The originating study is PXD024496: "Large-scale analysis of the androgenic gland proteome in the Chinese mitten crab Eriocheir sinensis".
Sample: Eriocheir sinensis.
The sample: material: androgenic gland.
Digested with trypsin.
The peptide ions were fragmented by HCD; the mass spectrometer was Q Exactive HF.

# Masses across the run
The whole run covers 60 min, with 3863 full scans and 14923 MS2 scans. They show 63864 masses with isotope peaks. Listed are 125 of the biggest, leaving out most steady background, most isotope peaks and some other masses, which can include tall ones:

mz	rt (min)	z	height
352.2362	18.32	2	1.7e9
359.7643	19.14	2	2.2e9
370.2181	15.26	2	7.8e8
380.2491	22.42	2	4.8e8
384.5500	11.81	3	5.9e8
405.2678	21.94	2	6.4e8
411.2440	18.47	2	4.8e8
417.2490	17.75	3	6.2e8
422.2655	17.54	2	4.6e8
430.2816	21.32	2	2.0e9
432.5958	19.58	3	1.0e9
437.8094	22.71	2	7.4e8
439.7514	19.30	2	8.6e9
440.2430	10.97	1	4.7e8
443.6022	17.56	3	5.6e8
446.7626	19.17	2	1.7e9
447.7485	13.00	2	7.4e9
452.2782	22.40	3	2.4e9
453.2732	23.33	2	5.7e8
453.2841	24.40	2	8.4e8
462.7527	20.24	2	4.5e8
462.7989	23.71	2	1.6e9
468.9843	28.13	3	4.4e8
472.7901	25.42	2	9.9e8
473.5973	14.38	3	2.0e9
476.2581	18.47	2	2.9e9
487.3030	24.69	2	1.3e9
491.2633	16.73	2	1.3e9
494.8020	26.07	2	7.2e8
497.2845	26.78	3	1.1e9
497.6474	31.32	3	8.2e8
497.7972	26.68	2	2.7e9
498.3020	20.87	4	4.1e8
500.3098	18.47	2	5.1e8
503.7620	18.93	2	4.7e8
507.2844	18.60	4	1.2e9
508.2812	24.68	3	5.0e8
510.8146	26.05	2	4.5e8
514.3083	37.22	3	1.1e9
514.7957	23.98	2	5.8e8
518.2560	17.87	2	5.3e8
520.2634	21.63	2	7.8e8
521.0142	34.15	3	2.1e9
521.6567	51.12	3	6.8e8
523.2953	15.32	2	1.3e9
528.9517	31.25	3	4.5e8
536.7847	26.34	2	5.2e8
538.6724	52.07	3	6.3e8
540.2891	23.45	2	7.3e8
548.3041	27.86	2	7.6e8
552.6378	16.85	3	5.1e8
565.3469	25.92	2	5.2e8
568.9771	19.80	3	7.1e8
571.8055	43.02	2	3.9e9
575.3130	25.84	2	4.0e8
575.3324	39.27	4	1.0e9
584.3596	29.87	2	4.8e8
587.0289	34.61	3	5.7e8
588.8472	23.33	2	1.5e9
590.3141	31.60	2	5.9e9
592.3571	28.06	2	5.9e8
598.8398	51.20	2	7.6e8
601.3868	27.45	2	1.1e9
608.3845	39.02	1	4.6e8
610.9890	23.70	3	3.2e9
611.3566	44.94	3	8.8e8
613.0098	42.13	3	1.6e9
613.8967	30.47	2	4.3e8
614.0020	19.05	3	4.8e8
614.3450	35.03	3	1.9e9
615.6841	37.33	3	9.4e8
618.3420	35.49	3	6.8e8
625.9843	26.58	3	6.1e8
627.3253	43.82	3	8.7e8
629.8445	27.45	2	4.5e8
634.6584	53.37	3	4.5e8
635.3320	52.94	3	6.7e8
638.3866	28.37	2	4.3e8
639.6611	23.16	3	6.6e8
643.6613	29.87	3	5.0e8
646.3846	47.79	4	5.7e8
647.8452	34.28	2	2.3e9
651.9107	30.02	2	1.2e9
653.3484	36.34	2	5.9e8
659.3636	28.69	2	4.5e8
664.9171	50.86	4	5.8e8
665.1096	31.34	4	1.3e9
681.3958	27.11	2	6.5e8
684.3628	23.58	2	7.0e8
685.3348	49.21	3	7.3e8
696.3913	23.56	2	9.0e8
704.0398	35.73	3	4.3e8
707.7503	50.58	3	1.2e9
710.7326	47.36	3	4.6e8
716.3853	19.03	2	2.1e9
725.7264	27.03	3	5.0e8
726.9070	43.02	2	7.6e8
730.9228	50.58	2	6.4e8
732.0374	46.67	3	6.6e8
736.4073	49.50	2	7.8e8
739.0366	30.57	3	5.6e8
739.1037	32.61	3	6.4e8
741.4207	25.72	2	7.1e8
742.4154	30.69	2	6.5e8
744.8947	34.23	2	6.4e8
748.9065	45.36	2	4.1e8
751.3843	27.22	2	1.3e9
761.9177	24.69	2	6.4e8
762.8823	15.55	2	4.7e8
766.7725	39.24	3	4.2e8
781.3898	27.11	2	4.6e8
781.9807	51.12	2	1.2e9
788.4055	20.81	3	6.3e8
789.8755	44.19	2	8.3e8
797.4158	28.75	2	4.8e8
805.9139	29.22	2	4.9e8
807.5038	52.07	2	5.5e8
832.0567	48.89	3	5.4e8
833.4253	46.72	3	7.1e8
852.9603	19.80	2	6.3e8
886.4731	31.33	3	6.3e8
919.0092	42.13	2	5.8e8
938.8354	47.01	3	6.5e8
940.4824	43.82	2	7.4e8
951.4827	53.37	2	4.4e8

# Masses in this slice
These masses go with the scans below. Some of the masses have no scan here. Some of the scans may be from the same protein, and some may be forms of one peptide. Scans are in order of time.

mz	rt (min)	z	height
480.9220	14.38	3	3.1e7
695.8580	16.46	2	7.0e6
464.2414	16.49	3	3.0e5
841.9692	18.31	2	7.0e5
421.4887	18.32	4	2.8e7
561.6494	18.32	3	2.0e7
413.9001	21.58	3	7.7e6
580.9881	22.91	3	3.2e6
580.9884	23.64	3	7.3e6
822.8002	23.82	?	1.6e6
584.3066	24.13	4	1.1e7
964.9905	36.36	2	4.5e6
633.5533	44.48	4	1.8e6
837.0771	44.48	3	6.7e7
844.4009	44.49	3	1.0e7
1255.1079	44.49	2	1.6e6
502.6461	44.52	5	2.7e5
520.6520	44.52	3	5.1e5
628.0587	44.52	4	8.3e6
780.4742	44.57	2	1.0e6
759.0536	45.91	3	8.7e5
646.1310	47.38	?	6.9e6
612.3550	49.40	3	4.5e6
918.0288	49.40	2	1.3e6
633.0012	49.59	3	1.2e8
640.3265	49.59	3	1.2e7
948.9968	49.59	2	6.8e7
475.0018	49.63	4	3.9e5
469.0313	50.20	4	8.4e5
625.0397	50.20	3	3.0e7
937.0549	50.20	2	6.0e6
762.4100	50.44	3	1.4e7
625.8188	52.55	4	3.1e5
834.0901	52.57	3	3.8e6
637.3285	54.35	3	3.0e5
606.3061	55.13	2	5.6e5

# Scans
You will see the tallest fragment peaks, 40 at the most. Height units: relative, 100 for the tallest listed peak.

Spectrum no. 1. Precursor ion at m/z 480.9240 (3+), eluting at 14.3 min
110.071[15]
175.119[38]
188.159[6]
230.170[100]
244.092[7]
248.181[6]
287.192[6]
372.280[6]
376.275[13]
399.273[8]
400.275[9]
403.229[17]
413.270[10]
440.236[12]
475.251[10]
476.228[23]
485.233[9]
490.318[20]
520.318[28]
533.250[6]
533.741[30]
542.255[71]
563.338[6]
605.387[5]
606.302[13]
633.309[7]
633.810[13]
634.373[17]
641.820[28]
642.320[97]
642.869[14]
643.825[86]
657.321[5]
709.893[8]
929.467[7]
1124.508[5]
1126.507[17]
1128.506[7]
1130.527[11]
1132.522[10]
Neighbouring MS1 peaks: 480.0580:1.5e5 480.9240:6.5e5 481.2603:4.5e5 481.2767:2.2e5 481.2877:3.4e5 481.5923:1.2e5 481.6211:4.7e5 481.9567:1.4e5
Fragment assignments: {"110.071": "Imm-H", "230.170": "tag ion", "287.192": "b1", "372.280": "a2", "376.275": "y1", "400.275": "b2", "475.251": "prec-NH3+++", "476.228": "b6++", "490.318": "y2", "533.250": "b7++", "563.338": "b3"}
Proposed peptides:
* (tmt)-GIYHNDNK(tmt) plus a sodium ion in place of a proton (+21.982 Da), site not determined, probability 40%
Source protein: Arginine kinase (Q9NH48, Eriocheir sinensis), if the peptide is right

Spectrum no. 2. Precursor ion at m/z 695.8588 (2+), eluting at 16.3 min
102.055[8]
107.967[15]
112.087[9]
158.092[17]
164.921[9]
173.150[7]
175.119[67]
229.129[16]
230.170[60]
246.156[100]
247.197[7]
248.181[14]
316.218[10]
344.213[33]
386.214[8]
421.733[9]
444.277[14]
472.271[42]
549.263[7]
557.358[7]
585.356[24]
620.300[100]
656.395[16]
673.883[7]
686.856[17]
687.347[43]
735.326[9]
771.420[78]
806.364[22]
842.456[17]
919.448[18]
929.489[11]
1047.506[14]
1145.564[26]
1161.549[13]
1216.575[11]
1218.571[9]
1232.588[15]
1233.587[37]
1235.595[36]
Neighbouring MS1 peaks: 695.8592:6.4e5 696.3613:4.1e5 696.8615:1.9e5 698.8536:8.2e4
Fragment assignments: {"102.055": "Imm-E", "112.087": "Imm-R-NH3", "158.092": "y1-NH3", "175.119": "y1", "229.129": "y2-NH3", "230.170": "tag ion", "246.156": "y2", "316.218": "a1", "344.213": "b1", "444.277": "a2", "472.271": "b2", "549.263": "y5", "557.358": "a3", "585.356": "b3", "620.300": "y6", "656.395": "b4", "686.856": "prec-H2O++", "687.347": "prec-NH3++", "735.326": "y7", "771.420": "b5", "806.364": "y8", "842.456": "b6", "919.448": "y9", "929.489": "b7", "1047.506": "y10", "1145.564": "b9"}
Proposed peptides:
* (tmt)-NQLAN(deam)ASSEAR, probability 99%
Source protein: superoxide dismutase (MnSOD, I6LKW8, Eriocheir sinensis)

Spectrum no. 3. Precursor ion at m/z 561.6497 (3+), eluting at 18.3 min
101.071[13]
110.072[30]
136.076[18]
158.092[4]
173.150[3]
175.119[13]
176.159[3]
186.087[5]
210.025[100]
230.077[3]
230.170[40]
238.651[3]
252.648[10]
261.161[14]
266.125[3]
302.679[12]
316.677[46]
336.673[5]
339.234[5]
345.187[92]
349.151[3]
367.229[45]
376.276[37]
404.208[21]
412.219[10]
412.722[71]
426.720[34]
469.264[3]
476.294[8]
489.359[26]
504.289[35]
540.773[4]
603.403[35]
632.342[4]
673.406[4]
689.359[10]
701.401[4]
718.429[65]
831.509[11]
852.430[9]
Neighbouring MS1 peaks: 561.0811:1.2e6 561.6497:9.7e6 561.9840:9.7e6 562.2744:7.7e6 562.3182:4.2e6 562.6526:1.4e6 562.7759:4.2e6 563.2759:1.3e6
Fragment assignments: {"101.071": "Imm-Q", "110.072": "Imm-H", "136.076": "Imm-Y", "158.092": "internal QG-CO", "186.087": "internal QG", "230.077": "internal N(deam)N", "230.170": "tag ion", "252.648": "b2++", "266.125": "internal HQ", "316.677": "b3++", "336.673": "b4-NH3++", "339.234": "a1", "345.187": "b4++", "349.151": "internal QGY", "367.229": "b1", "376.276": "y1", "426.720": "b5++", "476.294": "a2", "489.359": "y2", "504.289": "b2", "540.773": "b7++", "603.403": "y3", "632.342": "b3", "701.401": "y4-NH3", "718.429": "y4", "831.509": "y5", "852.430": "b5"}
Proposed peptides:
* (tmt)-HHQGYIN(deam)NLK(tmt), probability 99%
Source protein: superoxide dismutase (MnSOD, I6LKW8, Eriocheir sinensis)

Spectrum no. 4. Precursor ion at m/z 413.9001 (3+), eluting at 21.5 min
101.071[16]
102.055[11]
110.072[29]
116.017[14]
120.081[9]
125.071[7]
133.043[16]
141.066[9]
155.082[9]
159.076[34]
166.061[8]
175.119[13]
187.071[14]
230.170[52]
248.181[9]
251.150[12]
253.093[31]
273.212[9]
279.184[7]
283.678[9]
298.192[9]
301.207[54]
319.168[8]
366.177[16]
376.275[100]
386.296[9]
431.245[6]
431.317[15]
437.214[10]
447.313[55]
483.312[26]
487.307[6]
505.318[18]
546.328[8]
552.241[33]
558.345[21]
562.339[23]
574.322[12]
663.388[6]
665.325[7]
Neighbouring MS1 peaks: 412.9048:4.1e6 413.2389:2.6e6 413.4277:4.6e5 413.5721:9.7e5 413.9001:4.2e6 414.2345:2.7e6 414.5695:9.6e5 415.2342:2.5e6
Fragment assignments: {"101.071": "Imm-Q", "110.072": "Imm-H", "159.076": "a2", "187.071": "b2", "230.170": "tag ion", "366.177": "internal IHD", "376.275": "y1", "437.214": "b4", "447.313": "y2", "552.241": "b5", "558.345": "y3-NH3", "665.325": "b6"}
Proposed peptides:
* DAIHDIQAK(tmt), probability 99%
Source protein: Glycogen [starch] synthase (A0A6S4HKC6, Eriocheir sinensis)

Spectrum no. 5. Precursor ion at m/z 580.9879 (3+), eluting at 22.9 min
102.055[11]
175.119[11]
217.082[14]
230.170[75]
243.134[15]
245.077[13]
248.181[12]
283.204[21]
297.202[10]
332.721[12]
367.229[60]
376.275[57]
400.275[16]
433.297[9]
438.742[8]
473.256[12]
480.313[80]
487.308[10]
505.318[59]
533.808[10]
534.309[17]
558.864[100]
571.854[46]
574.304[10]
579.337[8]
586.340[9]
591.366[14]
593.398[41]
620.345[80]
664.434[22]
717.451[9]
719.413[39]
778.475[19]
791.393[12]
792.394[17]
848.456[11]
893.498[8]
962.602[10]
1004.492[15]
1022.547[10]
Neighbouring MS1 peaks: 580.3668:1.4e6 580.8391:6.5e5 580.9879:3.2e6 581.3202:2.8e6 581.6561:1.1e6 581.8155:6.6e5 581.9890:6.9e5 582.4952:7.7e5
Fragment assignments: {"102.055": "Imm-E", "217.082": "internal N(deam)E-CO", "230.170": "tag ion", "245.077": "internal N(deam)E", "297.202": "b3++", "332.721": "b4++", "367.229": "b1", "376.275": "y1", "438.742": "b6-NH3++", "480.313": "b2", "487.308": "y2-H2O", "505.318": "y2", "593.398": "b3", "620.345": "y3", "664.434": "b4", "719.413": "y4", "778.475": "b5", "848.456": "y5", "893.498": "b6", "1022.547": "b7"}
Proposed peptides:
* (tmt)-HIIANN(deam)EVDEK(tmt), probability 95%
Source protein: Histone H1 (A0A0K0Q063, Eriocheir sinensis)

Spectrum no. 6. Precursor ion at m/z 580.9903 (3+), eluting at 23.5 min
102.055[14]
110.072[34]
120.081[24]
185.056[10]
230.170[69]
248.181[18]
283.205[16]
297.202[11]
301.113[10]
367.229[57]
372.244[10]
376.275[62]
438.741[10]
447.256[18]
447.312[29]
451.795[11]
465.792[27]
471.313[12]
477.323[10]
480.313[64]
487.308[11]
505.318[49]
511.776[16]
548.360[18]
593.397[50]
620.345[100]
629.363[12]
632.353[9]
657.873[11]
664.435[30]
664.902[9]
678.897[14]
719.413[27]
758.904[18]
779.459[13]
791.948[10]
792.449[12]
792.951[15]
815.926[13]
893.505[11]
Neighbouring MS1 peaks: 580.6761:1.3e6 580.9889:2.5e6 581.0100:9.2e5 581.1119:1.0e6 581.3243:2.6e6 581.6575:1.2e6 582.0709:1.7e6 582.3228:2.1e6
Same precursor as scan 5. A modification may sit on another residue here, which would move the fragments between the two sites. Shared peaks include scan 5's b3, b3++, b4, b6, y1, y2, y3 and y4.
Fragment assignments: {"102.055": "Imm-E", "110.072": "Imm-H", "230.170": "tag ion", "297.202": "b3++", "301.113": "internal AN(deam)N", "367.229": "b1", "376.275": "y1", "438.741": "b6-NH3++", "447.256": "b6++", "480.313": "b2", "487.308": "y2-H2O", "505.318": "y2", "511.776": "b7++", "593.397": "b3", "620.345": "y3", "664.435": "b4", "719.413": "y4", "779.459": "b5", "893.505": "b6"}
Proposed peptides:
* (tmt)-HIIAN(deam)NEVDEK(tmt), probability 90%
* (tmt)-HIIANN(deam)EVDEK(tmt), probability 10%
Localization is not certain.
Source protein: Histone H1 (A0A0K0Q063, Eriocheir sinensis)

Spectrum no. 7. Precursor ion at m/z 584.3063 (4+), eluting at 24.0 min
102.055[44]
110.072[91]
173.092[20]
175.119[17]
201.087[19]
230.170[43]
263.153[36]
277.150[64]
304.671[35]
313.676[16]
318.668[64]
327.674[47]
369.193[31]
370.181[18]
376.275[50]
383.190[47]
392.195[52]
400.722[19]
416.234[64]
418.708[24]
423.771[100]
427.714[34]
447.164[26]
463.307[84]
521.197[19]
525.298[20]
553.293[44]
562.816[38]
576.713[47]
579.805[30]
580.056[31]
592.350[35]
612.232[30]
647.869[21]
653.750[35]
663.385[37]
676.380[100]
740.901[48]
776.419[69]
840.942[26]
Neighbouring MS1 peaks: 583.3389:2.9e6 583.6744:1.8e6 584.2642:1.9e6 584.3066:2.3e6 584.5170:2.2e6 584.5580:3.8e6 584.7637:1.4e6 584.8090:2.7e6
Fragment assignments: {"102.055": "Imm-E", "110.072": "Imm-H", "173.092": "internal EA-CO", "175.119": "y1", "201.087": "internal EA", "230.170": "tag ion", "277.150": "b3++", "318.668": "b4-H2O++", "327.674": "b4++", "383.190": "b5-H2O++", "392.195": "b5++", "416.234": "b2", "418.708": "b6-H2O++", "423.771": "y5++", "427.714": "b6++", "525.298": "a3", "553.293": "b3", "562.816": "y7++", "579.805": "prec-H2O++++", "580.056": "prec-NH3++++", "647.869": "y9++", "676.380": "y10++", "740.901": "y11++", "776.419": "y12++", "840.942": "y13++"}
Proposed peptides:
* (tmt)-GEHTEAEGGIYDISNK(tmt)R, probability 99%
Source protein: Arginine kinase (Q9NH48, Eriocheir sinensis)

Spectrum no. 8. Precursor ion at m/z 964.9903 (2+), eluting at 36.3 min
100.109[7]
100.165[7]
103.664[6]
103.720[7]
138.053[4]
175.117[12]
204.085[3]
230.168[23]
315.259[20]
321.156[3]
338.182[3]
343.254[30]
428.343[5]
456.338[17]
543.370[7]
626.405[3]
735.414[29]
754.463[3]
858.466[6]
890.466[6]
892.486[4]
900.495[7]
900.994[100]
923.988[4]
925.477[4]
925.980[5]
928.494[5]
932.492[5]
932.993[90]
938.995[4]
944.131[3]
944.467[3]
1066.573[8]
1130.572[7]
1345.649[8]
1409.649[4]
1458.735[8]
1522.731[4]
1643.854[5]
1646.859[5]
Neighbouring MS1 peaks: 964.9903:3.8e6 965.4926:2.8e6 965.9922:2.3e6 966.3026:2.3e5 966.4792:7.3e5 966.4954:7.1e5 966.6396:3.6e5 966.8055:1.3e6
Fragment assignments: {"175.117": "y1", "230.168": "tag ion", "315.259": "a1", "321.156": "y2-NH3", "338.182": "y2", "343.254": "b1", "428.343": "a2", "456.338": "b2", "543.370": "b3", "626.405": "b4-CH4SO", "735.414": "y6", "754.463": "b5-CH4SO", "932.993": "prec-CH4SO++", "1130.572": "b9-CH4SO", "1409.649": "y13-CH4SO", "1522.731": "y14-CH4SO"}
Proposed peptides:
* (tmt)-IISM(ox)QM(ox)GGDLGQVYR, probability 90%
Source protein: Arginine kinase (Q9NH48, Eriocheir sinensis)

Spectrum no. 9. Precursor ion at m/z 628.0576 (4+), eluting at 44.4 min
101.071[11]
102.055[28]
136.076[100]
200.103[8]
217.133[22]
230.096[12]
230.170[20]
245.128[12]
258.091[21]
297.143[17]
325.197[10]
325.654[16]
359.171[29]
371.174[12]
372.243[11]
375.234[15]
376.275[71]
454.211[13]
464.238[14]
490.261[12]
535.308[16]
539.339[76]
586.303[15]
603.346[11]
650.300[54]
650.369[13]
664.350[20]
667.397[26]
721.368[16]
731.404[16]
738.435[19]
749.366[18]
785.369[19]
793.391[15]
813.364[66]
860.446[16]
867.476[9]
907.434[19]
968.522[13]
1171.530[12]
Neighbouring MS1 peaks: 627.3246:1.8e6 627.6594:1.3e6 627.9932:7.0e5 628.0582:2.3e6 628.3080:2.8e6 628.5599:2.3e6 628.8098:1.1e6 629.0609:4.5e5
Fragment assignments: {"101.071": "Imm-Q", "102.055": "Imm-E", "136.076": "Imm-Y", "200.103": "internal AQ", "217.133": "internal PF-CO", "230.096": "internal PC(cam)-CO", "230.170": "tag ion", "245.128": "internal PF", "258.091": "internal PC(cam)", "359.171": "internal PFN", "371.174": "internal PC(cam)L", "376.275": "y1", "464.238": "b2", "539.339": "y2", "586.303": "b4-CH4SO", "650.300": "b4", "650.369": "y3-NH3", "667.397": "y3", "738.435": "y4", "749.366": "b5-CH4SO", "785.369": "a5", "813.364": "b5", "867.476": "y5", "968.522": "y6", "1171.530": "b8"}
Proposed peptides:
* (tmt)-SM(ox)EGYPFNPC(cam)LTEAQYK(tmt), probability 99%
Source protein: Arginine kinase (Q9NH48, Eriocheir sinensis)

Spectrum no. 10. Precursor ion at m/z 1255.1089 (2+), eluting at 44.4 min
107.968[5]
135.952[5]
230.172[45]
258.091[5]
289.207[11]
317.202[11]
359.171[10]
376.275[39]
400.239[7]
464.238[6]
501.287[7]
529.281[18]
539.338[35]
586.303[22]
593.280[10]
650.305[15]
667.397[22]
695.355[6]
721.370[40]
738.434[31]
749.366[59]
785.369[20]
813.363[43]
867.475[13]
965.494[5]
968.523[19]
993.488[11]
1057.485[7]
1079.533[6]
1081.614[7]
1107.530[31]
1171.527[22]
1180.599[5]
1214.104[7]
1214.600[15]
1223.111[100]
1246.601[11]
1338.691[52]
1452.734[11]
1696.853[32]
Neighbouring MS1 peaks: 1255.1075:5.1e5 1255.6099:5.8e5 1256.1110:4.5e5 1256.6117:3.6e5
Same neutral mass as scan 9, at another charge and at about the same time. Shared peaks include that scan's b5, b8, y1, y2, y3, y4, y5 and y6.
Fragment assignments: {"230.172": "tag ion", "258.091": "internal PC(cam)", "289.207": "a1", "317.202": "b1", "359.171": "internal PFN", "376.275": "y1", "400.239": "b2-CH4SO", "464.238": "b2", "529.281": "b3-CH4SO", "539.338": "y2", "586.303": "b4-CH4SO", "593.280": "b3", "650.305": "b4", "667.397": "y3", "738.434": "y4", "749.366": "b5-CH4SO", "785.369": "a5", "813.363": "b5", "867.475": "y5", "968.523": "y6", "993.488": "b7-CH4SO", "1057.485": "b7", "1081.614": "y7", "1107.530": "b8-CH4SO", "1171.527": "b8", "1223.111": "prec-CH4SO++", "1246.601": "prec-NH3++", "1338.691": "y9", "1452.734": "y10", "1696.853": "y12"}
Proposed peptides:
* (tmt)-SM(ox)EGYPFNPC(cam)LTEAQYK(tmt), probability 99%
Source protein: Arginine kinase (Q9NH48, Eriocheir sinensis)

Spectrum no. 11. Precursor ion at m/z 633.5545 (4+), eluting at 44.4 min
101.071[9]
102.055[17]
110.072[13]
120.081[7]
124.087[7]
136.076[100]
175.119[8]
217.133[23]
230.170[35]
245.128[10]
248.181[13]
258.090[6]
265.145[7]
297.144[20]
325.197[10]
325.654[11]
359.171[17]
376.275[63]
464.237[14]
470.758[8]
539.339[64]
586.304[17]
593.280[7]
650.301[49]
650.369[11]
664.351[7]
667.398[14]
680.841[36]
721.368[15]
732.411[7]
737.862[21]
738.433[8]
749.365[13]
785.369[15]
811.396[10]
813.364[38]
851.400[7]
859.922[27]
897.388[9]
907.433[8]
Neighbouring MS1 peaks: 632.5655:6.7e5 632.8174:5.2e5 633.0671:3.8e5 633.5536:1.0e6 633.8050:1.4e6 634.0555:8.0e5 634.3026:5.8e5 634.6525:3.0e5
Against scan 10, the neutral mass is about 21.99 Da heavier. Recurring here: that scan's b2, b3, b4, b5, y1, y2, y3 and y4.
Fragment assignments: {"101.071": "Imm-Q", "102.055": "Imm-E", "120.081": "Imm-F", "136.076": "Imm-Y", "217.133": "internal PF-CO", "230.170": "tag ion", "245.128": "internal PF", "258.090": "internal PC(cam)", "359.171": "internal PFN", "376.275": "y1", "464.237": "b2", "539.339": "y2", "586.304": "b4-CH4SO", "593.280": "b3", "650.301": "b4", "650.369": "y3-NH3", "667.398": "y3", "680.841": "y9++", "737.862": "y10++", "738.433": "y4", "749.365": "b5-CH4SO", "785.369": "a5", "811.396": "y11++", "813.364": "b5", "859.922": "y12++"}
Proposed peptides:
* (tmt)-SM(ox)EGYPFNPC(cam)LTEAQYK(tmt), carrying a sodium ion in place of a proton (+21.982 Da) at an undetermined site, probability 90%
Source protein: Arginine kinase (Q9NH48, Eriocheir sinensis)

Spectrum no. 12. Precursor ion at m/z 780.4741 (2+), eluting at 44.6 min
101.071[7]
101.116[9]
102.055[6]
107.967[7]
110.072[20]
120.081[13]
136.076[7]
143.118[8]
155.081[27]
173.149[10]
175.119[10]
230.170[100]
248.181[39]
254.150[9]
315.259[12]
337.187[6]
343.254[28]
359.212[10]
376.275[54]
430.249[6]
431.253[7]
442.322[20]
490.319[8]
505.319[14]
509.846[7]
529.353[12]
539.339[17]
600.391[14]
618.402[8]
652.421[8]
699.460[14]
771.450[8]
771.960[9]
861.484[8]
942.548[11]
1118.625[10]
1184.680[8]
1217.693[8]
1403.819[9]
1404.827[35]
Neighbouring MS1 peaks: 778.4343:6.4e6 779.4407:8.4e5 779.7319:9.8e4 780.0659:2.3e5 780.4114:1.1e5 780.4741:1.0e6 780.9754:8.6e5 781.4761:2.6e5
Fragment assignments: {"102.055": "Imm-E", "230.170": "tag ion", "315.259": "a1", "343.254": "b1", "376.275": "y1", "442.322": "b2", "505.319": "y2", "529.353": "b3", "600.391": "b4", "618.402": "y3", "699.460": "b5", "771.960": "prec-NH3++", "861.484": "y5", "942.548": "b7", "1118.625": "y8", "1184.680": "b9", "1217.693": "y9"}
Proposed peptides:
* (tmt)-LVSAVNEIEK(tmt), probability 99%
Source protein: Arginine kinase (Q9NH48, Eriocheir sinensis)

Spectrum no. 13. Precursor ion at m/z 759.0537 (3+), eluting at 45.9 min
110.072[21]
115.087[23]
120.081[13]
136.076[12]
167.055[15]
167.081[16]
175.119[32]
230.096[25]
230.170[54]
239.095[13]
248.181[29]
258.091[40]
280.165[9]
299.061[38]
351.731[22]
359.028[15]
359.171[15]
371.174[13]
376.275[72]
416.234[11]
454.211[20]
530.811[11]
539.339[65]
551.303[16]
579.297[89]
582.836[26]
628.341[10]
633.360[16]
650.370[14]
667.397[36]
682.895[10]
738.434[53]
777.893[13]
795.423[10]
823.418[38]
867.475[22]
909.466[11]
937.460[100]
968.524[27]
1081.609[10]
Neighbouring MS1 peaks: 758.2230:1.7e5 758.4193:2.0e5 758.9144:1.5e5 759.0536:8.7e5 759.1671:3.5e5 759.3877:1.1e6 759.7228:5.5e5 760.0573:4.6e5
Against scan 9, the neutral mass is about 234.06 Da lighter. Recurring here: that scan's y1, y2, y3, y4, y5 and y6. Moved by the same mass: scan 9's b4 to 416.234 (b2 here), b5 to 579.297 (b3 here), b8 to 937.460 (b6 here).
Fragment assignments: {"120.081": "Imm-F", "136.076": "Imm-Y", "230.096": "internal PC(cam)-CO", "230.170": "tag ion", "258.091": "internal PC(cam)", "359.171": "internal PFN", "371.174": "internal PC(cam)L", "376.275": "y1", "416.234": "b2", "539.339": "y2", "551.303": "a3", "579.297": "b3", "650.370": "y3-NH3", "667.397": "y3", "738.434": "y4", "795.423": "a5", "823.418": "b5", "867.475": "y5", "909.466": "a6", "937.460": "b6", "968.524": "y6", "1081.609": "y7"}
Proposed peptides:
* (tmt)-EGYPFNPC(cam)LTEAQYK(tmt), probability 99%
Source protein: Arginine kinase (Q9NH48, Eriocheir sinensis)

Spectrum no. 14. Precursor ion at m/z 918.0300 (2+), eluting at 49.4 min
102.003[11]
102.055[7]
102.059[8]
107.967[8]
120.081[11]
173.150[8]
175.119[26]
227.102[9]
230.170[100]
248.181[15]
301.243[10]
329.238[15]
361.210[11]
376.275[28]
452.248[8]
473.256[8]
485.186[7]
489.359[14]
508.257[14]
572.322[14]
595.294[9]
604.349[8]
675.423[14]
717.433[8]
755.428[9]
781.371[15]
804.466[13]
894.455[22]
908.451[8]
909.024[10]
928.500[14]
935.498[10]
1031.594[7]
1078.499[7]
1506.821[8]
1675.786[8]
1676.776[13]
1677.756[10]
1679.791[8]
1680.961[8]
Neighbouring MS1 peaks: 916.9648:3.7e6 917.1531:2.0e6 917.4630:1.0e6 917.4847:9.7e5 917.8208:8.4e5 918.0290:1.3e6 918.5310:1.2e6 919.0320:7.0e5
Fragment assignments: {"102.055": "Imm-E", "230.170": "tag ion", "301.243": "a1", "329.238": "b1", "376.275": "y1", "489.359": "y2", "604.349": "b4", "675.423": "y4", "717.433": "b5", "804.466": "b6", "909.024": "prec-H2O++", "1031.594": "b8", "1506.821": "y12"}
Proposed peptides:
* (tmt)-VSSTLSNLEGELK(tmt), probability 99%
Source protein: Arginine kinase (Q9NH48, Eriocheir sinensis)

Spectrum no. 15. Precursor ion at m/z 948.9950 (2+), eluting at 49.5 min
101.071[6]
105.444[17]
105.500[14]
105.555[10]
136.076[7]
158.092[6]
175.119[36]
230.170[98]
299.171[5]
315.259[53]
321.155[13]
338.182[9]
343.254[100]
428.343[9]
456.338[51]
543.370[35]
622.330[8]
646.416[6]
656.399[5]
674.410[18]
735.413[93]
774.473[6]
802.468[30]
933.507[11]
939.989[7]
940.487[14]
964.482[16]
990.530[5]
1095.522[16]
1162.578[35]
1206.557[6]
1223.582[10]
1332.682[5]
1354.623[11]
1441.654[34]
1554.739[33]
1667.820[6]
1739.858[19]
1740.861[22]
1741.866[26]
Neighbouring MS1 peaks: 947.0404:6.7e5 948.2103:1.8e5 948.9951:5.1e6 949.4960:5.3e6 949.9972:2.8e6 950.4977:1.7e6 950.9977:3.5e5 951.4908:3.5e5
Against scan 8, the neutral mass is about 31.99 Da lighter. Shared peaks include that scan's b1, b2, b3, y1, y2 and y6.
Fragment assignments: {"101.071": "Imm-Q", "136.076": "Imm-Y", "158.092": "y1-NH3", "175.119": "y1", "230.170": "tag ion", "299.171": "internal LGQ", "315.259": "a1", "321.155": "y2-NH3", "338.182": "y2", "343.254": "b1", "428.343": "a2", "456.338": "b2", "543.370": "b3", "622.330": "y5", "646.416": "a4", "656.399": "b4-H2O", "674.410": "b4", "735.413": "y6", "774.473": "a5", "802.468": "b5", "933.507": "b6", "939.989": "prec-H2O++", "940.487": "prec-NH3++", "964.482": "y9", "990.530": "b7", "1095.522": "y10", "1162.578": "b9", "1206.557": "y11-NH3", "1223.582": "y11", "1332.682": "b11", "1354.623": "y12", "1441.654": "y13", "1554.739": "y14"}
Proposed peptides:
* (tmt)-IISMQMGGDLGQVYR, probability 99%
Source protein: Arginine kinase (Q9NH48, Eriocheir sinensis)

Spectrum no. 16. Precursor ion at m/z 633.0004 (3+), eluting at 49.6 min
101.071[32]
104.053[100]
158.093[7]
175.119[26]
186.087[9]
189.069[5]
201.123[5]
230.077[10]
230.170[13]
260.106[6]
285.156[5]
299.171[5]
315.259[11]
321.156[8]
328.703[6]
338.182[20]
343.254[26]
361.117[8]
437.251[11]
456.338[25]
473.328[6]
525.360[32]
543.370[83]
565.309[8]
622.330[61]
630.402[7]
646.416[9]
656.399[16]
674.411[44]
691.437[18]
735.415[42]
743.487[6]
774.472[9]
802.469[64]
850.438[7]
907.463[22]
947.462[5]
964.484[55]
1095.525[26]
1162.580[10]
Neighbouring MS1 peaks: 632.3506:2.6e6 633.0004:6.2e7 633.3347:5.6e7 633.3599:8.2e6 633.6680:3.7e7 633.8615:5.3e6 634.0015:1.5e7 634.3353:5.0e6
Same neutral mass as scan 15, in a different charge state and at about the same time. Recurring here: that scan's b5, b9, y1, y2, y5, y6, y9 and y10.
Fragment assignments: {"101.071": "Imm-Q", "104.053": "Imm-M", "158.093": "y1-NH3", "175.119": "y1", "186.087": "internal GQ", "189.069": "internal MG", "201.123": "internal IS", "230.077": "internal GGD", "230.170": "tag ion", "260.106": "internal MQ", "285.156": "internal GQV", "299.171": "internal LGQ", "315.259": "a1", "321.156": "y2-NH3", "338.182": "y2", "343.254": "b1", "361.117": "internal MGGD", "437.251": "y3", "456.338": "b2", "525.360": "b3-H2O", "543.370": "b3", "565.309": "y4", "622.330": "y5", "646.416": "a4", "656.399": "b4-H2O", "674.411": "b4", "735.415": "y6", "774.472": "a5", "802.469": "b5", "850.438": "y7", "907.463": "y8", "947.462": "y9-NH3", "964.484": "y9", "1095.525": "y10", "1162.580": "b9"}
Proposed peptides:
* (tmt)-IISMQMGGDLGQVYR, probability 99%
Source protein: Arginine kinase (Q9NH48, Eriocheir sinensis)

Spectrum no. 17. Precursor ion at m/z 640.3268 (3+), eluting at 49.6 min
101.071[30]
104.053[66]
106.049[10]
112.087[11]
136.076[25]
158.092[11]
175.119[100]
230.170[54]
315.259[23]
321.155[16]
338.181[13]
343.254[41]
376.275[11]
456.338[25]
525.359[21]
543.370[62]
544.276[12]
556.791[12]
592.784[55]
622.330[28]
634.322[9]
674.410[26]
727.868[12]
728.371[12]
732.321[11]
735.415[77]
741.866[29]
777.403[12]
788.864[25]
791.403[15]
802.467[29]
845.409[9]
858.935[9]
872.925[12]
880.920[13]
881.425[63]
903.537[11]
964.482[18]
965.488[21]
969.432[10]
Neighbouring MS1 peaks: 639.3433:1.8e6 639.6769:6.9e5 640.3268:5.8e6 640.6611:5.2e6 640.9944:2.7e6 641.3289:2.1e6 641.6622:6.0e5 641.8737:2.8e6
Relative to scan 16, the neutral mass is about 21.98 Da heavier. Recurring here: that scan's b2, b3, b4, b5, y1, y2, y5 and y6.
Fragment assignments: {"101.071": "Imm-Q", "104.053": "Imm-M", "112.087": "Imm-R-NH3", "136.076": "Imm-Y", "158.092": "y1-NH3", "175.119": "y1", "230.170": "tag ion", "315.259": "a1", "321.155": "y2-NH3", "338.181": "y2", "343.254": "b1", "456.338": "b2", "525.359": "b3-H2O", "543.370": "b3", "622.330": "y5", "634.322": "prec-H2O+++", "674.410": "b4", "732.321": "y13++", "735.415": "y6", "788.864": "y14++", "802.467": "b5", "969.432": "y9-NH3"}
Proposed peptides:
* (tmt)-IISMQMGGDLGQVYR and a sodium ion in place of a proton (+21.982 Da), position not fixed by the fragments, probability 90%
Source protein: Arginine kinase (Q9NH48, Eriocheir sinensis)

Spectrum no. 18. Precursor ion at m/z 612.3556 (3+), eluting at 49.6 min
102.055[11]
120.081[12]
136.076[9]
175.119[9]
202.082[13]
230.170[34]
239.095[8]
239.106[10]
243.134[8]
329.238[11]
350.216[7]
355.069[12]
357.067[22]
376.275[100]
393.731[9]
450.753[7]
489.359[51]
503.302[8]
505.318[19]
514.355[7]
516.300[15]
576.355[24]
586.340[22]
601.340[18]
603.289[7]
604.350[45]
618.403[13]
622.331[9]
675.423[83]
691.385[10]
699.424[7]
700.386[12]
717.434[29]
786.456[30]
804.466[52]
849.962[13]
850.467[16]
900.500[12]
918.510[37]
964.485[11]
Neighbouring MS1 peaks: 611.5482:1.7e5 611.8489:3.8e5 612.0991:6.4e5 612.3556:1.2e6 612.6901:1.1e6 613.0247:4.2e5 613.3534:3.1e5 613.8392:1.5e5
Same neutral mass as scan 14, at another charge and at about the same time. Recurring here: scan 14's b1, b4, b5, b6, y1, y2 and y4.
Fragment assignments: {"102.055": "Imm-E", "202.082": "internal SN", "230.170": "tag ion", "243.134": "internal LE", "329.238": "b1", "376.275": "y1", "393.731": "y5-H2O++", "489.359": "y2", "503.302": "b3", "516.300": "y7++", "576.355": "a4", "586.340": "b4-H2O", "604.350": "b4", "618.403": "y3", "675.423": "y4", "699.424": "b5-H2O", "717.434": "b5", "786.456": "b6-H2O", "804.466": "b6", "900.500": "b7-H2O", "918.510": "b7"}
Proposed peptides:
* (tmt)-VSSTLSNLEGELK(tmt), probability 99%
Source protein: Arginine kinase (Q9NH48, Eriocheir sinensis)

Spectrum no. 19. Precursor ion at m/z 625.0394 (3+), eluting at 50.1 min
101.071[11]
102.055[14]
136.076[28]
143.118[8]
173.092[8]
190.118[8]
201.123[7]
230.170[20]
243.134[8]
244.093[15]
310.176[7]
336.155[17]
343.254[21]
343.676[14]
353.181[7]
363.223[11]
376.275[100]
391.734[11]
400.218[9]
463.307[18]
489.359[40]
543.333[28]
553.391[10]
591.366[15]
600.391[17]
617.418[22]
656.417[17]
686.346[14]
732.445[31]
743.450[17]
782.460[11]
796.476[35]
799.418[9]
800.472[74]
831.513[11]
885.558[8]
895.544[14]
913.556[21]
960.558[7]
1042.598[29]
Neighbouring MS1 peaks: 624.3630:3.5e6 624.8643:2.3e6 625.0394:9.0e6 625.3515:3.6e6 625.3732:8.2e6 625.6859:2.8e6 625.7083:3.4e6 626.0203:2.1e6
Fragment assignments: {"101.071": "Imm-Q", "102.055": "Imm-E", "201.123": "internal LS", "230.170": "tag ion", "243.134": "internal EL", "244.093": "internal DQ", "343.254": "b1", "376.275": "y1", "489.359": "y2", "543.333": "b3", "600.391": "y3-NH3", "617.418": "y3", "656.417": "b4", "732.445": "y4", "743.450": "b5", "782.460": "b6-H2O", "800.472": "b6", "831.513": "y5", "885.558": "a7", "895.544": "b7-H2O", "913.556": "b7", "960.558": "y6", "1042.598": "b8"}
Proposed peptides:
* (tmt)-LAELSGIEVDQIK(tmt), probability 99%
Source protein: superoxide dismutase (MnSOD, I6LKW8, Eriocheir sinensis)

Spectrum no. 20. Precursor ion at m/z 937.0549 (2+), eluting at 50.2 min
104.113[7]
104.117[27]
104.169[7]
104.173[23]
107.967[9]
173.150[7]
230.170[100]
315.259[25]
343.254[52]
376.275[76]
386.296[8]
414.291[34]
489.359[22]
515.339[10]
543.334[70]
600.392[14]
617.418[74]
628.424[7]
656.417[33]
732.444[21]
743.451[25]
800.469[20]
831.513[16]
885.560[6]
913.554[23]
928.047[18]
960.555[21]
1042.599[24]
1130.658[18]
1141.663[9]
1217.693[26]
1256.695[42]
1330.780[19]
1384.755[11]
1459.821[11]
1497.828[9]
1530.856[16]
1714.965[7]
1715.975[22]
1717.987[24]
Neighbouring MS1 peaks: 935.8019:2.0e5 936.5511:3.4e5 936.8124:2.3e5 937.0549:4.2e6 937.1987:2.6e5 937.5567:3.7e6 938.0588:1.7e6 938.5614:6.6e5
The same neutral mass as scan 19, at another charge and at about the same time. Recurring here: scan 19's b7, b8, y1, y2, y3, y4, y5 and y6.
Fragment assignments: {"230.170": "tag ion", "315.259": "a1", "343.254": "b1", "376.275": "y1", "386.296": "a2", "414.291": "b2", "489.359": "y2", "515.339": "a3", "543.334": "b3", "600.392": "y3-NH3", "617.418": "y3", "628.424": "a4", "656.417": "b4", "732.444": "y4", "743.451": "b5", "800.469": "b6", "831.513": "y5", "885.560": "a7", "913.554": "b7", "928.047": "prec-H2O++", "960.555": "y6", "1042.599": "b8", "1130.658": "y8", "1141.663": "b9", "1217.693": "y9", "1256.695": "b10", "1330.780": "y10", "1384.755": "b11", "1459.821": "y11", "1497.828": "b12", "1530.856": "y12"}
Proposed peptides:
* (tmt)-LAELSGIEVDQIK(tmt), probability 99%
Source protein: superoxide dismutase (MnSOD, I6LKW8, Eriocheir sinensis)

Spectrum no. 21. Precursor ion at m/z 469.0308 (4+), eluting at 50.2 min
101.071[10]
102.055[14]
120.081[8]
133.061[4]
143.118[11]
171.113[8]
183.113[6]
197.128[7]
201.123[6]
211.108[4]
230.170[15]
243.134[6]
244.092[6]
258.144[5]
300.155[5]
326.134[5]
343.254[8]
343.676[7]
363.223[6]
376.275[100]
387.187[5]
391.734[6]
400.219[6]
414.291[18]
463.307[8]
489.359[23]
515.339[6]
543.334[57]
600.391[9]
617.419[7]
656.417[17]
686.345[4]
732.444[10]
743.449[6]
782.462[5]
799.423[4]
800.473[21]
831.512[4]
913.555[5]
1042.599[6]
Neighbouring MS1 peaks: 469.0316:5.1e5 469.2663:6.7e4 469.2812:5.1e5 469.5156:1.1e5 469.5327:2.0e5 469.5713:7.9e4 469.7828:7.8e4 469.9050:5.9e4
The same neutral mass as scan 20, in a different charge state and at about the same time. Recurring here: that scan's b6, b7, b8, y1, y2, y3, y4 and y5.
Fragment assignments: {"101.071": "Imm-Q", "102.055": "Imm-E", "143.118": "internal GI-CO", "171.113": "internal GI", "183.113": "internal LS-H2O", "201.123": "internal LS", "230.170": "tag ion", "243.134": "internal EL", "244.092": "internal DQ", "258.144": "internal LSG", "300.155": "internal GIE", "343.254": "b1", "376.275": "y1", "387.187": "internal ELSG", "414.291": "b2", "489.359": "y2", "515.339": "a3", "543.334": "b3", "600.391": "y3-NH3", "617.419": "y3", "656.417": "b4", "732.444": "y4", "743.449": "b5", "782.462": "b6-H2O", "800.473": "b6", "831.512": "y5", "913.555": "b7", "1042.599": "b8"}
Proposed peptides:
* (tmt)-LAELSGIEVDQIK(tmt), probability 99%
Source protein: superoxide dismutase (MnSOD, I6LKW8, Eriocheir sinensis)

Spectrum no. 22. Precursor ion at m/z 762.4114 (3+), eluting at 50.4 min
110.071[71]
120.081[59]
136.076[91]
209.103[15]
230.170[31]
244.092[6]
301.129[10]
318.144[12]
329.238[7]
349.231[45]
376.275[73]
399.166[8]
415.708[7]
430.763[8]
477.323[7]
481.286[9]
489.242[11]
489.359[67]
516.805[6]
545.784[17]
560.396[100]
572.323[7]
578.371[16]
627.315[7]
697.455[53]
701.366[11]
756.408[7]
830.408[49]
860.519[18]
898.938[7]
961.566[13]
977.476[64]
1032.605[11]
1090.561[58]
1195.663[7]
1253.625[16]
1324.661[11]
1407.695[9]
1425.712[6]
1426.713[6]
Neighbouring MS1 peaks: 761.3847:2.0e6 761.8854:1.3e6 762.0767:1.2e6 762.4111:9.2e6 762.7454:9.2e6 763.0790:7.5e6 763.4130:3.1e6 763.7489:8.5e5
Fragment assignments: {"110.071": "Imm-H", "120.081": "Imm-F", "136.076": "Imm-Y", "209.103": "internal HA", "230.170": "tag ion", "244.092": "internal NE", "301.129": "internal YH", "329.238": "b1", "349.231": "y4++", "376.275": "y1", "430.763": "y5++", "481.286": "y6++", "489.359": "y2", "516.805": "y7++", "560.396": "y3", "572.323": "b3", "697.455": "y4", "701.366": "b4", "756.408": "prec-H2O+++", "830.408": "b5", "860.519": "y5", "898.938": "b13++", "961.566": "y6", "977.476": "b6", "1032.605": "y7", "1090.561": "b7", "1195.663": "y8", "1253.625": "b8", "1324.661": "b9", "1407.695": "b10-H2O", "1425.712": "b10", "1426.713": "b10 isotope"}
Proposed peptides:
* (tmt)-VNEEEFLYATYHAIK(tmt), probability 75%

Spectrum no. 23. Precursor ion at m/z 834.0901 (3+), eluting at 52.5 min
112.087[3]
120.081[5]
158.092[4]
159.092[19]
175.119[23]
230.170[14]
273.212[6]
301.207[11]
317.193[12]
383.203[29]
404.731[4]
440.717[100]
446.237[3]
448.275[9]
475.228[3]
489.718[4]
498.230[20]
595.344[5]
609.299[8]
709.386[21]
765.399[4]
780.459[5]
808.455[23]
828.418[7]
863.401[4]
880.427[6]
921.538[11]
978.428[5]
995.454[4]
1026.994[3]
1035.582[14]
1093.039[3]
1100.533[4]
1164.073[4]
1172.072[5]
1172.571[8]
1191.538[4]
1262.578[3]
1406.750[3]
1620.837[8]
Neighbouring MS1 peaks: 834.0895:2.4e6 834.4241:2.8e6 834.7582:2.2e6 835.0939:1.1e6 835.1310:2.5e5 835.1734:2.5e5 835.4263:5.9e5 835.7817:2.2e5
Fragment assignments: {"112.087": "Imm-R-NH3", "120.081": "Imm-F", "158.092": "y1-NH3", "159.092": "Imm-W", "175.119": "y1", "230.170": "tag ion", "273.212": "a1", "301.207": "b1", "317.193": "y3", "383.203": "y6++", "440.717": "y7++", "446.237": "y4", "448.275": "b2", "489.718": "y8-NH3++", "498.230": "y8++", "595.344": "b3", "609.299": "y5", "709.386": "b4", "765.399": "y6", "780.459": "a5", "808.455": "b5", "828.418": "prec-NH3+++", "863.401": "y7-NH3", "880.427": "y7", "921.538": "b6", "978.428": "y8-NH3", "995.454": "y8", "1026.994": "y17++", "1035.582": "b7", "1100.533": "y18++", "1191.538": "y10-NH3", "1262.578": "y11-NH3", "1406.750": "b10", "1620.837": "b12"}
Proposed peptides:
* (tmt)-AFFNVINWANVN(deam)DRYEAAR, probability 99%
Source protein: superoxide dismutase (MnSOD, I6LKW8, Eriocheir sinensis)

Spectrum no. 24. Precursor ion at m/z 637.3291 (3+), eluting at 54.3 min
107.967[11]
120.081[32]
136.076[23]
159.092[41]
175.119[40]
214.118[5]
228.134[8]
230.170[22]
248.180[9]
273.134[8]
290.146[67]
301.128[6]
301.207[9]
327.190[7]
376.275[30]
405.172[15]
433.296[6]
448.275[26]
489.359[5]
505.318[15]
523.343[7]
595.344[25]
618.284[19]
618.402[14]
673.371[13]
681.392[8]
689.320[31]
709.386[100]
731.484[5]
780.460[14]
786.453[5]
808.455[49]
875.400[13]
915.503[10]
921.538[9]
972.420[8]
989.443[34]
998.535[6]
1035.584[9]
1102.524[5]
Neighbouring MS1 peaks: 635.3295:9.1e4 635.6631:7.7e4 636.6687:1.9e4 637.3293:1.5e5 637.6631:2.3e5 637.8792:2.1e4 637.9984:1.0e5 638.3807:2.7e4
Compared with scan 23, the neutral mass is about 590.28 Da lighter. The peaks in common include that scan's b1, b2, b3, b4, b5, b6, b7 and y1. Shifted by that mass: scan 23's y7 to 290.146 (y2 here), y8 to 405.172 (y3 here).
Fragment assignments: {"120.081": "Imm-F", "159.092": "Imm-W", "175.119": "y1", "214.118": "internal NV", "228.134": "internal IN", "230.170": "tag ion", "290.146": "y2", "301.128": "y5-NH3++", "301.207": "b1", "405.172": "y3", "448.275": "b2", "595.344": "b3", "618.284": "y5", "681.392": "a4", "689.320": "y6", "709.386": "b4", "780.460": "a5", "808.455": "b5", "875.400": "y7", "921.538": "b6", "972.420": "y8-NH3", "989.443": "y8", "1035.584": "b7", "1102.524": "y9"}
Proposed peptides:
* (tmt)-AFFNVINWANVN(deam)DR, probability 99%
Source protein: superoxide dismutase (MnSOD, I6LKW8, Eriocheir sinensis)

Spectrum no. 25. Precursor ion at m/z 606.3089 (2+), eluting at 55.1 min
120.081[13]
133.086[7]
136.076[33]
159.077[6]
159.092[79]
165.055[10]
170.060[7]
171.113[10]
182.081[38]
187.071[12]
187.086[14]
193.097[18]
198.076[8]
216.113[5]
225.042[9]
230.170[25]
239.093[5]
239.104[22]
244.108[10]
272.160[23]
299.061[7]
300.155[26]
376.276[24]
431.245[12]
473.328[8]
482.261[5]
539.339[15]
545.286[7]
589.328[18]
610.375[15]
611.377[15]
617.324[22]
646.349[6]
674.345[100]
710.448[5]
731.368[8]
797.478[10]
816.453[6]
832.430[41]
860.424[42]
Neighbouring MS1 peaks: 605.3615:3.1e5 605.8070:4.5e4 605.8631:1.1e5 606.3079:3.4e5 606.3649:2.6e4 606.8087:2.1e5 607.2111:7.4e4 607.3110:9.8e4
Fragment assignments: {"136.076": "Imm-Y", "159.092": "Imm-W", "171.113": "internal LG", "182.081": "y1", "216.113": "internal GW-CO", "230.170": "tag ion", "239.104": "y2", "244.108": "internal GW", "431.245": "b3", "589.328": "a4", "617.324": "b4", "646.349": "a5", "674.345": "b5", "832.430": "a6", "860.424": "b6"}
Proposed peptides:
* (tmt)-GSGWGWLGY, probability 90%
Source protein: superoxide dismutase (MnSOD, I6LKW8, Eriocheir sinensis)

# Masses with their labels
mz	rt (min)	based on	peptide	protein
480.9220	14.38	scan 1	(tmt)-GIYHNDNK(tmt) with a sodium ion in place of a proton (+21.982 Da) (unlocalised) (only a guess)	Arginine kinase (Q9NH48), if the peptide is right
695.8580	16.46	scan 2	(tmt)-NQLAN(deam)ASSEAR	MnSOD
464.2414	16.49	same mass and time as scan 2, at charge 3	(tmt)-NQLAN(deam)ASSEAR	MnSOD
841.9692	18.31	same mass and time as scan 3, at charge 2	(tmt)-HHQGYIN(deam)NLK(tmt)	MnSOD
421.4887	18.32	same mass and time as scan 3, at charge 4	(tmt)-HHQGYIN(deam)NLK(tmt)	MnSOD
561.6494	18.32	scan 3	(tmt)-HHQGYIN(deam)NLK(tmt)	MnSOD
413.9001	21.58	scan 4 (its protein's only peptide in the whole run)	DAIHDIQAK(tmt)	Glycogen [starch] synthase (A0A6S4HKC6) (rests on one peptide)
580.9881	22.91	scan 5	(tmt)-HIIANN(deam)EVDEK(tmt)	Histone H1 (A0A0K0Q063)
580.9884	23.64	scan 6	(tmt)-HIIAN(deam)NEVDEK(tmt) (site uncertain)	Histone H1 (A0A0K0Q063)
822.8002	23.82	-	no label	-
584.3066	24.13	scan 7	(tmt)-GEHTEAEGGIYDISNK(tmt)R	Arginine kinase (Q9NH48)
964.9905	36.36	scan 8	(tmt)-IISM(ox)QM(ox)GGDLGQVYR	Arginine kinase (Q9NH48)
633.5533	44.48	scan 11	(tmt)-SM(ox)EGYPFNPC(cam)LTEAQYK(tmt), carrying a sodium ion in place of a proton (+21.982 Da) at an undetermined site	Arginine kinase (Q9NH48)
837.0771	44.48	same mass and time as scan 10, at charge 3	(tmt)-SM(ox)EGYPFNPC(cam)LTEAQYK(tmt)	Arginine kinase (Q9NH48)
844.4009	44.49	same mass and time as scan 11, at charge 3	(tmt)-SM(ox)EGYPFNPC(cam)LTEAQYK(tmt) with a sodium ion in place of a proton (+21.982 Da); the site is not settled	Arginine kinase (Q9NH48)
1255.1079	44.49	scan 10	(tmt)-SM(ox)EGYPFNPC(cam)LTEAQYK(tmt)	Arginine kinase (Q9NH48)
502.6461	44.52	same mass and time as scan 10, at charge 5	(tmt)-SM(ox)EGYPFNPC(cam)LTEAQYK(tmt)	Arginine kinase (Q9NH48)
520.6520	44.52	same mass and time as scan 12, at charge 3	(tmt)-LVSAVNEIEK(tmt)	Arginine kinase (Q9NH48)
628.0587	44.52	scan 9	(tmt)-SM(ox)EGYPFNPC(cam)LTEAQYK(tmt)	Arginine kinase (Q9NH48)
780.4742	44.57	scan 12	(tmt)-LVSAVNEIEK(tmt)	Arginine kinase (Q9NH48)
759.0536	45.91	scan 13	(tmt)-EGYPFNPC(cam)LTEAQYK(tmt)	Arginine kinase (Q9NH48)
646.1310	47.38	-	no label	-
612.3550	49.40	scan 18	(tmt)-VSSTLSNLEGELK(tmt)	Arginine kinase (Q9NH48)
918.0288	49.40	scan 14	(tmt)-VSSTLSNLEGELK(tmt)	Arginine kinase (Q9NH48)
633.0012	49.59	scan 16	(tmt)-IISMQMGGDLGQVYR	Arginine kinase (Q9NH48)
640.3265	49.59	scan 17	(tmt)-IISMQMGGDLGQVYR with a sodium ion in place of a proton (+21.982 Da) (unlocalised)	Arginine kinase (Q9NH48)
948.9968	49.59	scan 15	(tmt)-IISMQMGGDLGQVYR	Arginine kinase (Q9NH48)
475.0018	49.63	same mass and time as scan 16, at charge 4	(tmt)-IISMQMGGDLGQVYR	Arginine kinase (Q9NH48)
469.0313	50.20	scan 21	(tmt)-LAELSGIEVDQIK(tmt)	MnSOD
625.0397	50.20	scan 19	(tmt)-LAELSGIEVDQIK(tmt)	MnSOD
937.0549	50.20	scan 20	(tmt)-LAELSGIEVDQIK(tmt)	MnSOD
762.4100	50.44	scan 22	(tmt)-VNEEEFLYATYHAIK(tmt) (uncertain)	-
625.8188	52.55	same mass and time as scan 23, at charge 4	(tmt)-AFFNVINWANVN(deam)DRYEAAR	MnSOD
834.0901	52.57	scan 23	(tmt)-AFFNVINWANVN(deam)DRYEAAR	MnSOD
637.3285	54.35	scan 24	(tmt)-AFFNVINWANVN(deam)DR	MnSOD
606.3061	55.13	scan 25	(tmt)-GSGWGWLGY	MnSOD

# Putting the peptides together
- Scans 2, 3, 19, 20, 21, 23, 24 and 25: 6 peptides of superoxide dismutase (MnSOD, I6LKW8, Eriocheir sinensis). These scans cover residues 15-27, 29-39, 114-123, 204-212 and 263-281 of its 286 residues.
- Scans 7, 8, 9, 10, 11, 12, 13, 14, 15, 16, 17 and 18: 6 peptides of Arginine kinase (Q9NH48, Eriocheir sinensis). These scans cover residues 130-146, 152-164, 230-244, 246-255 and 313-329 of its 357 residues. Scan 1 may belong here too.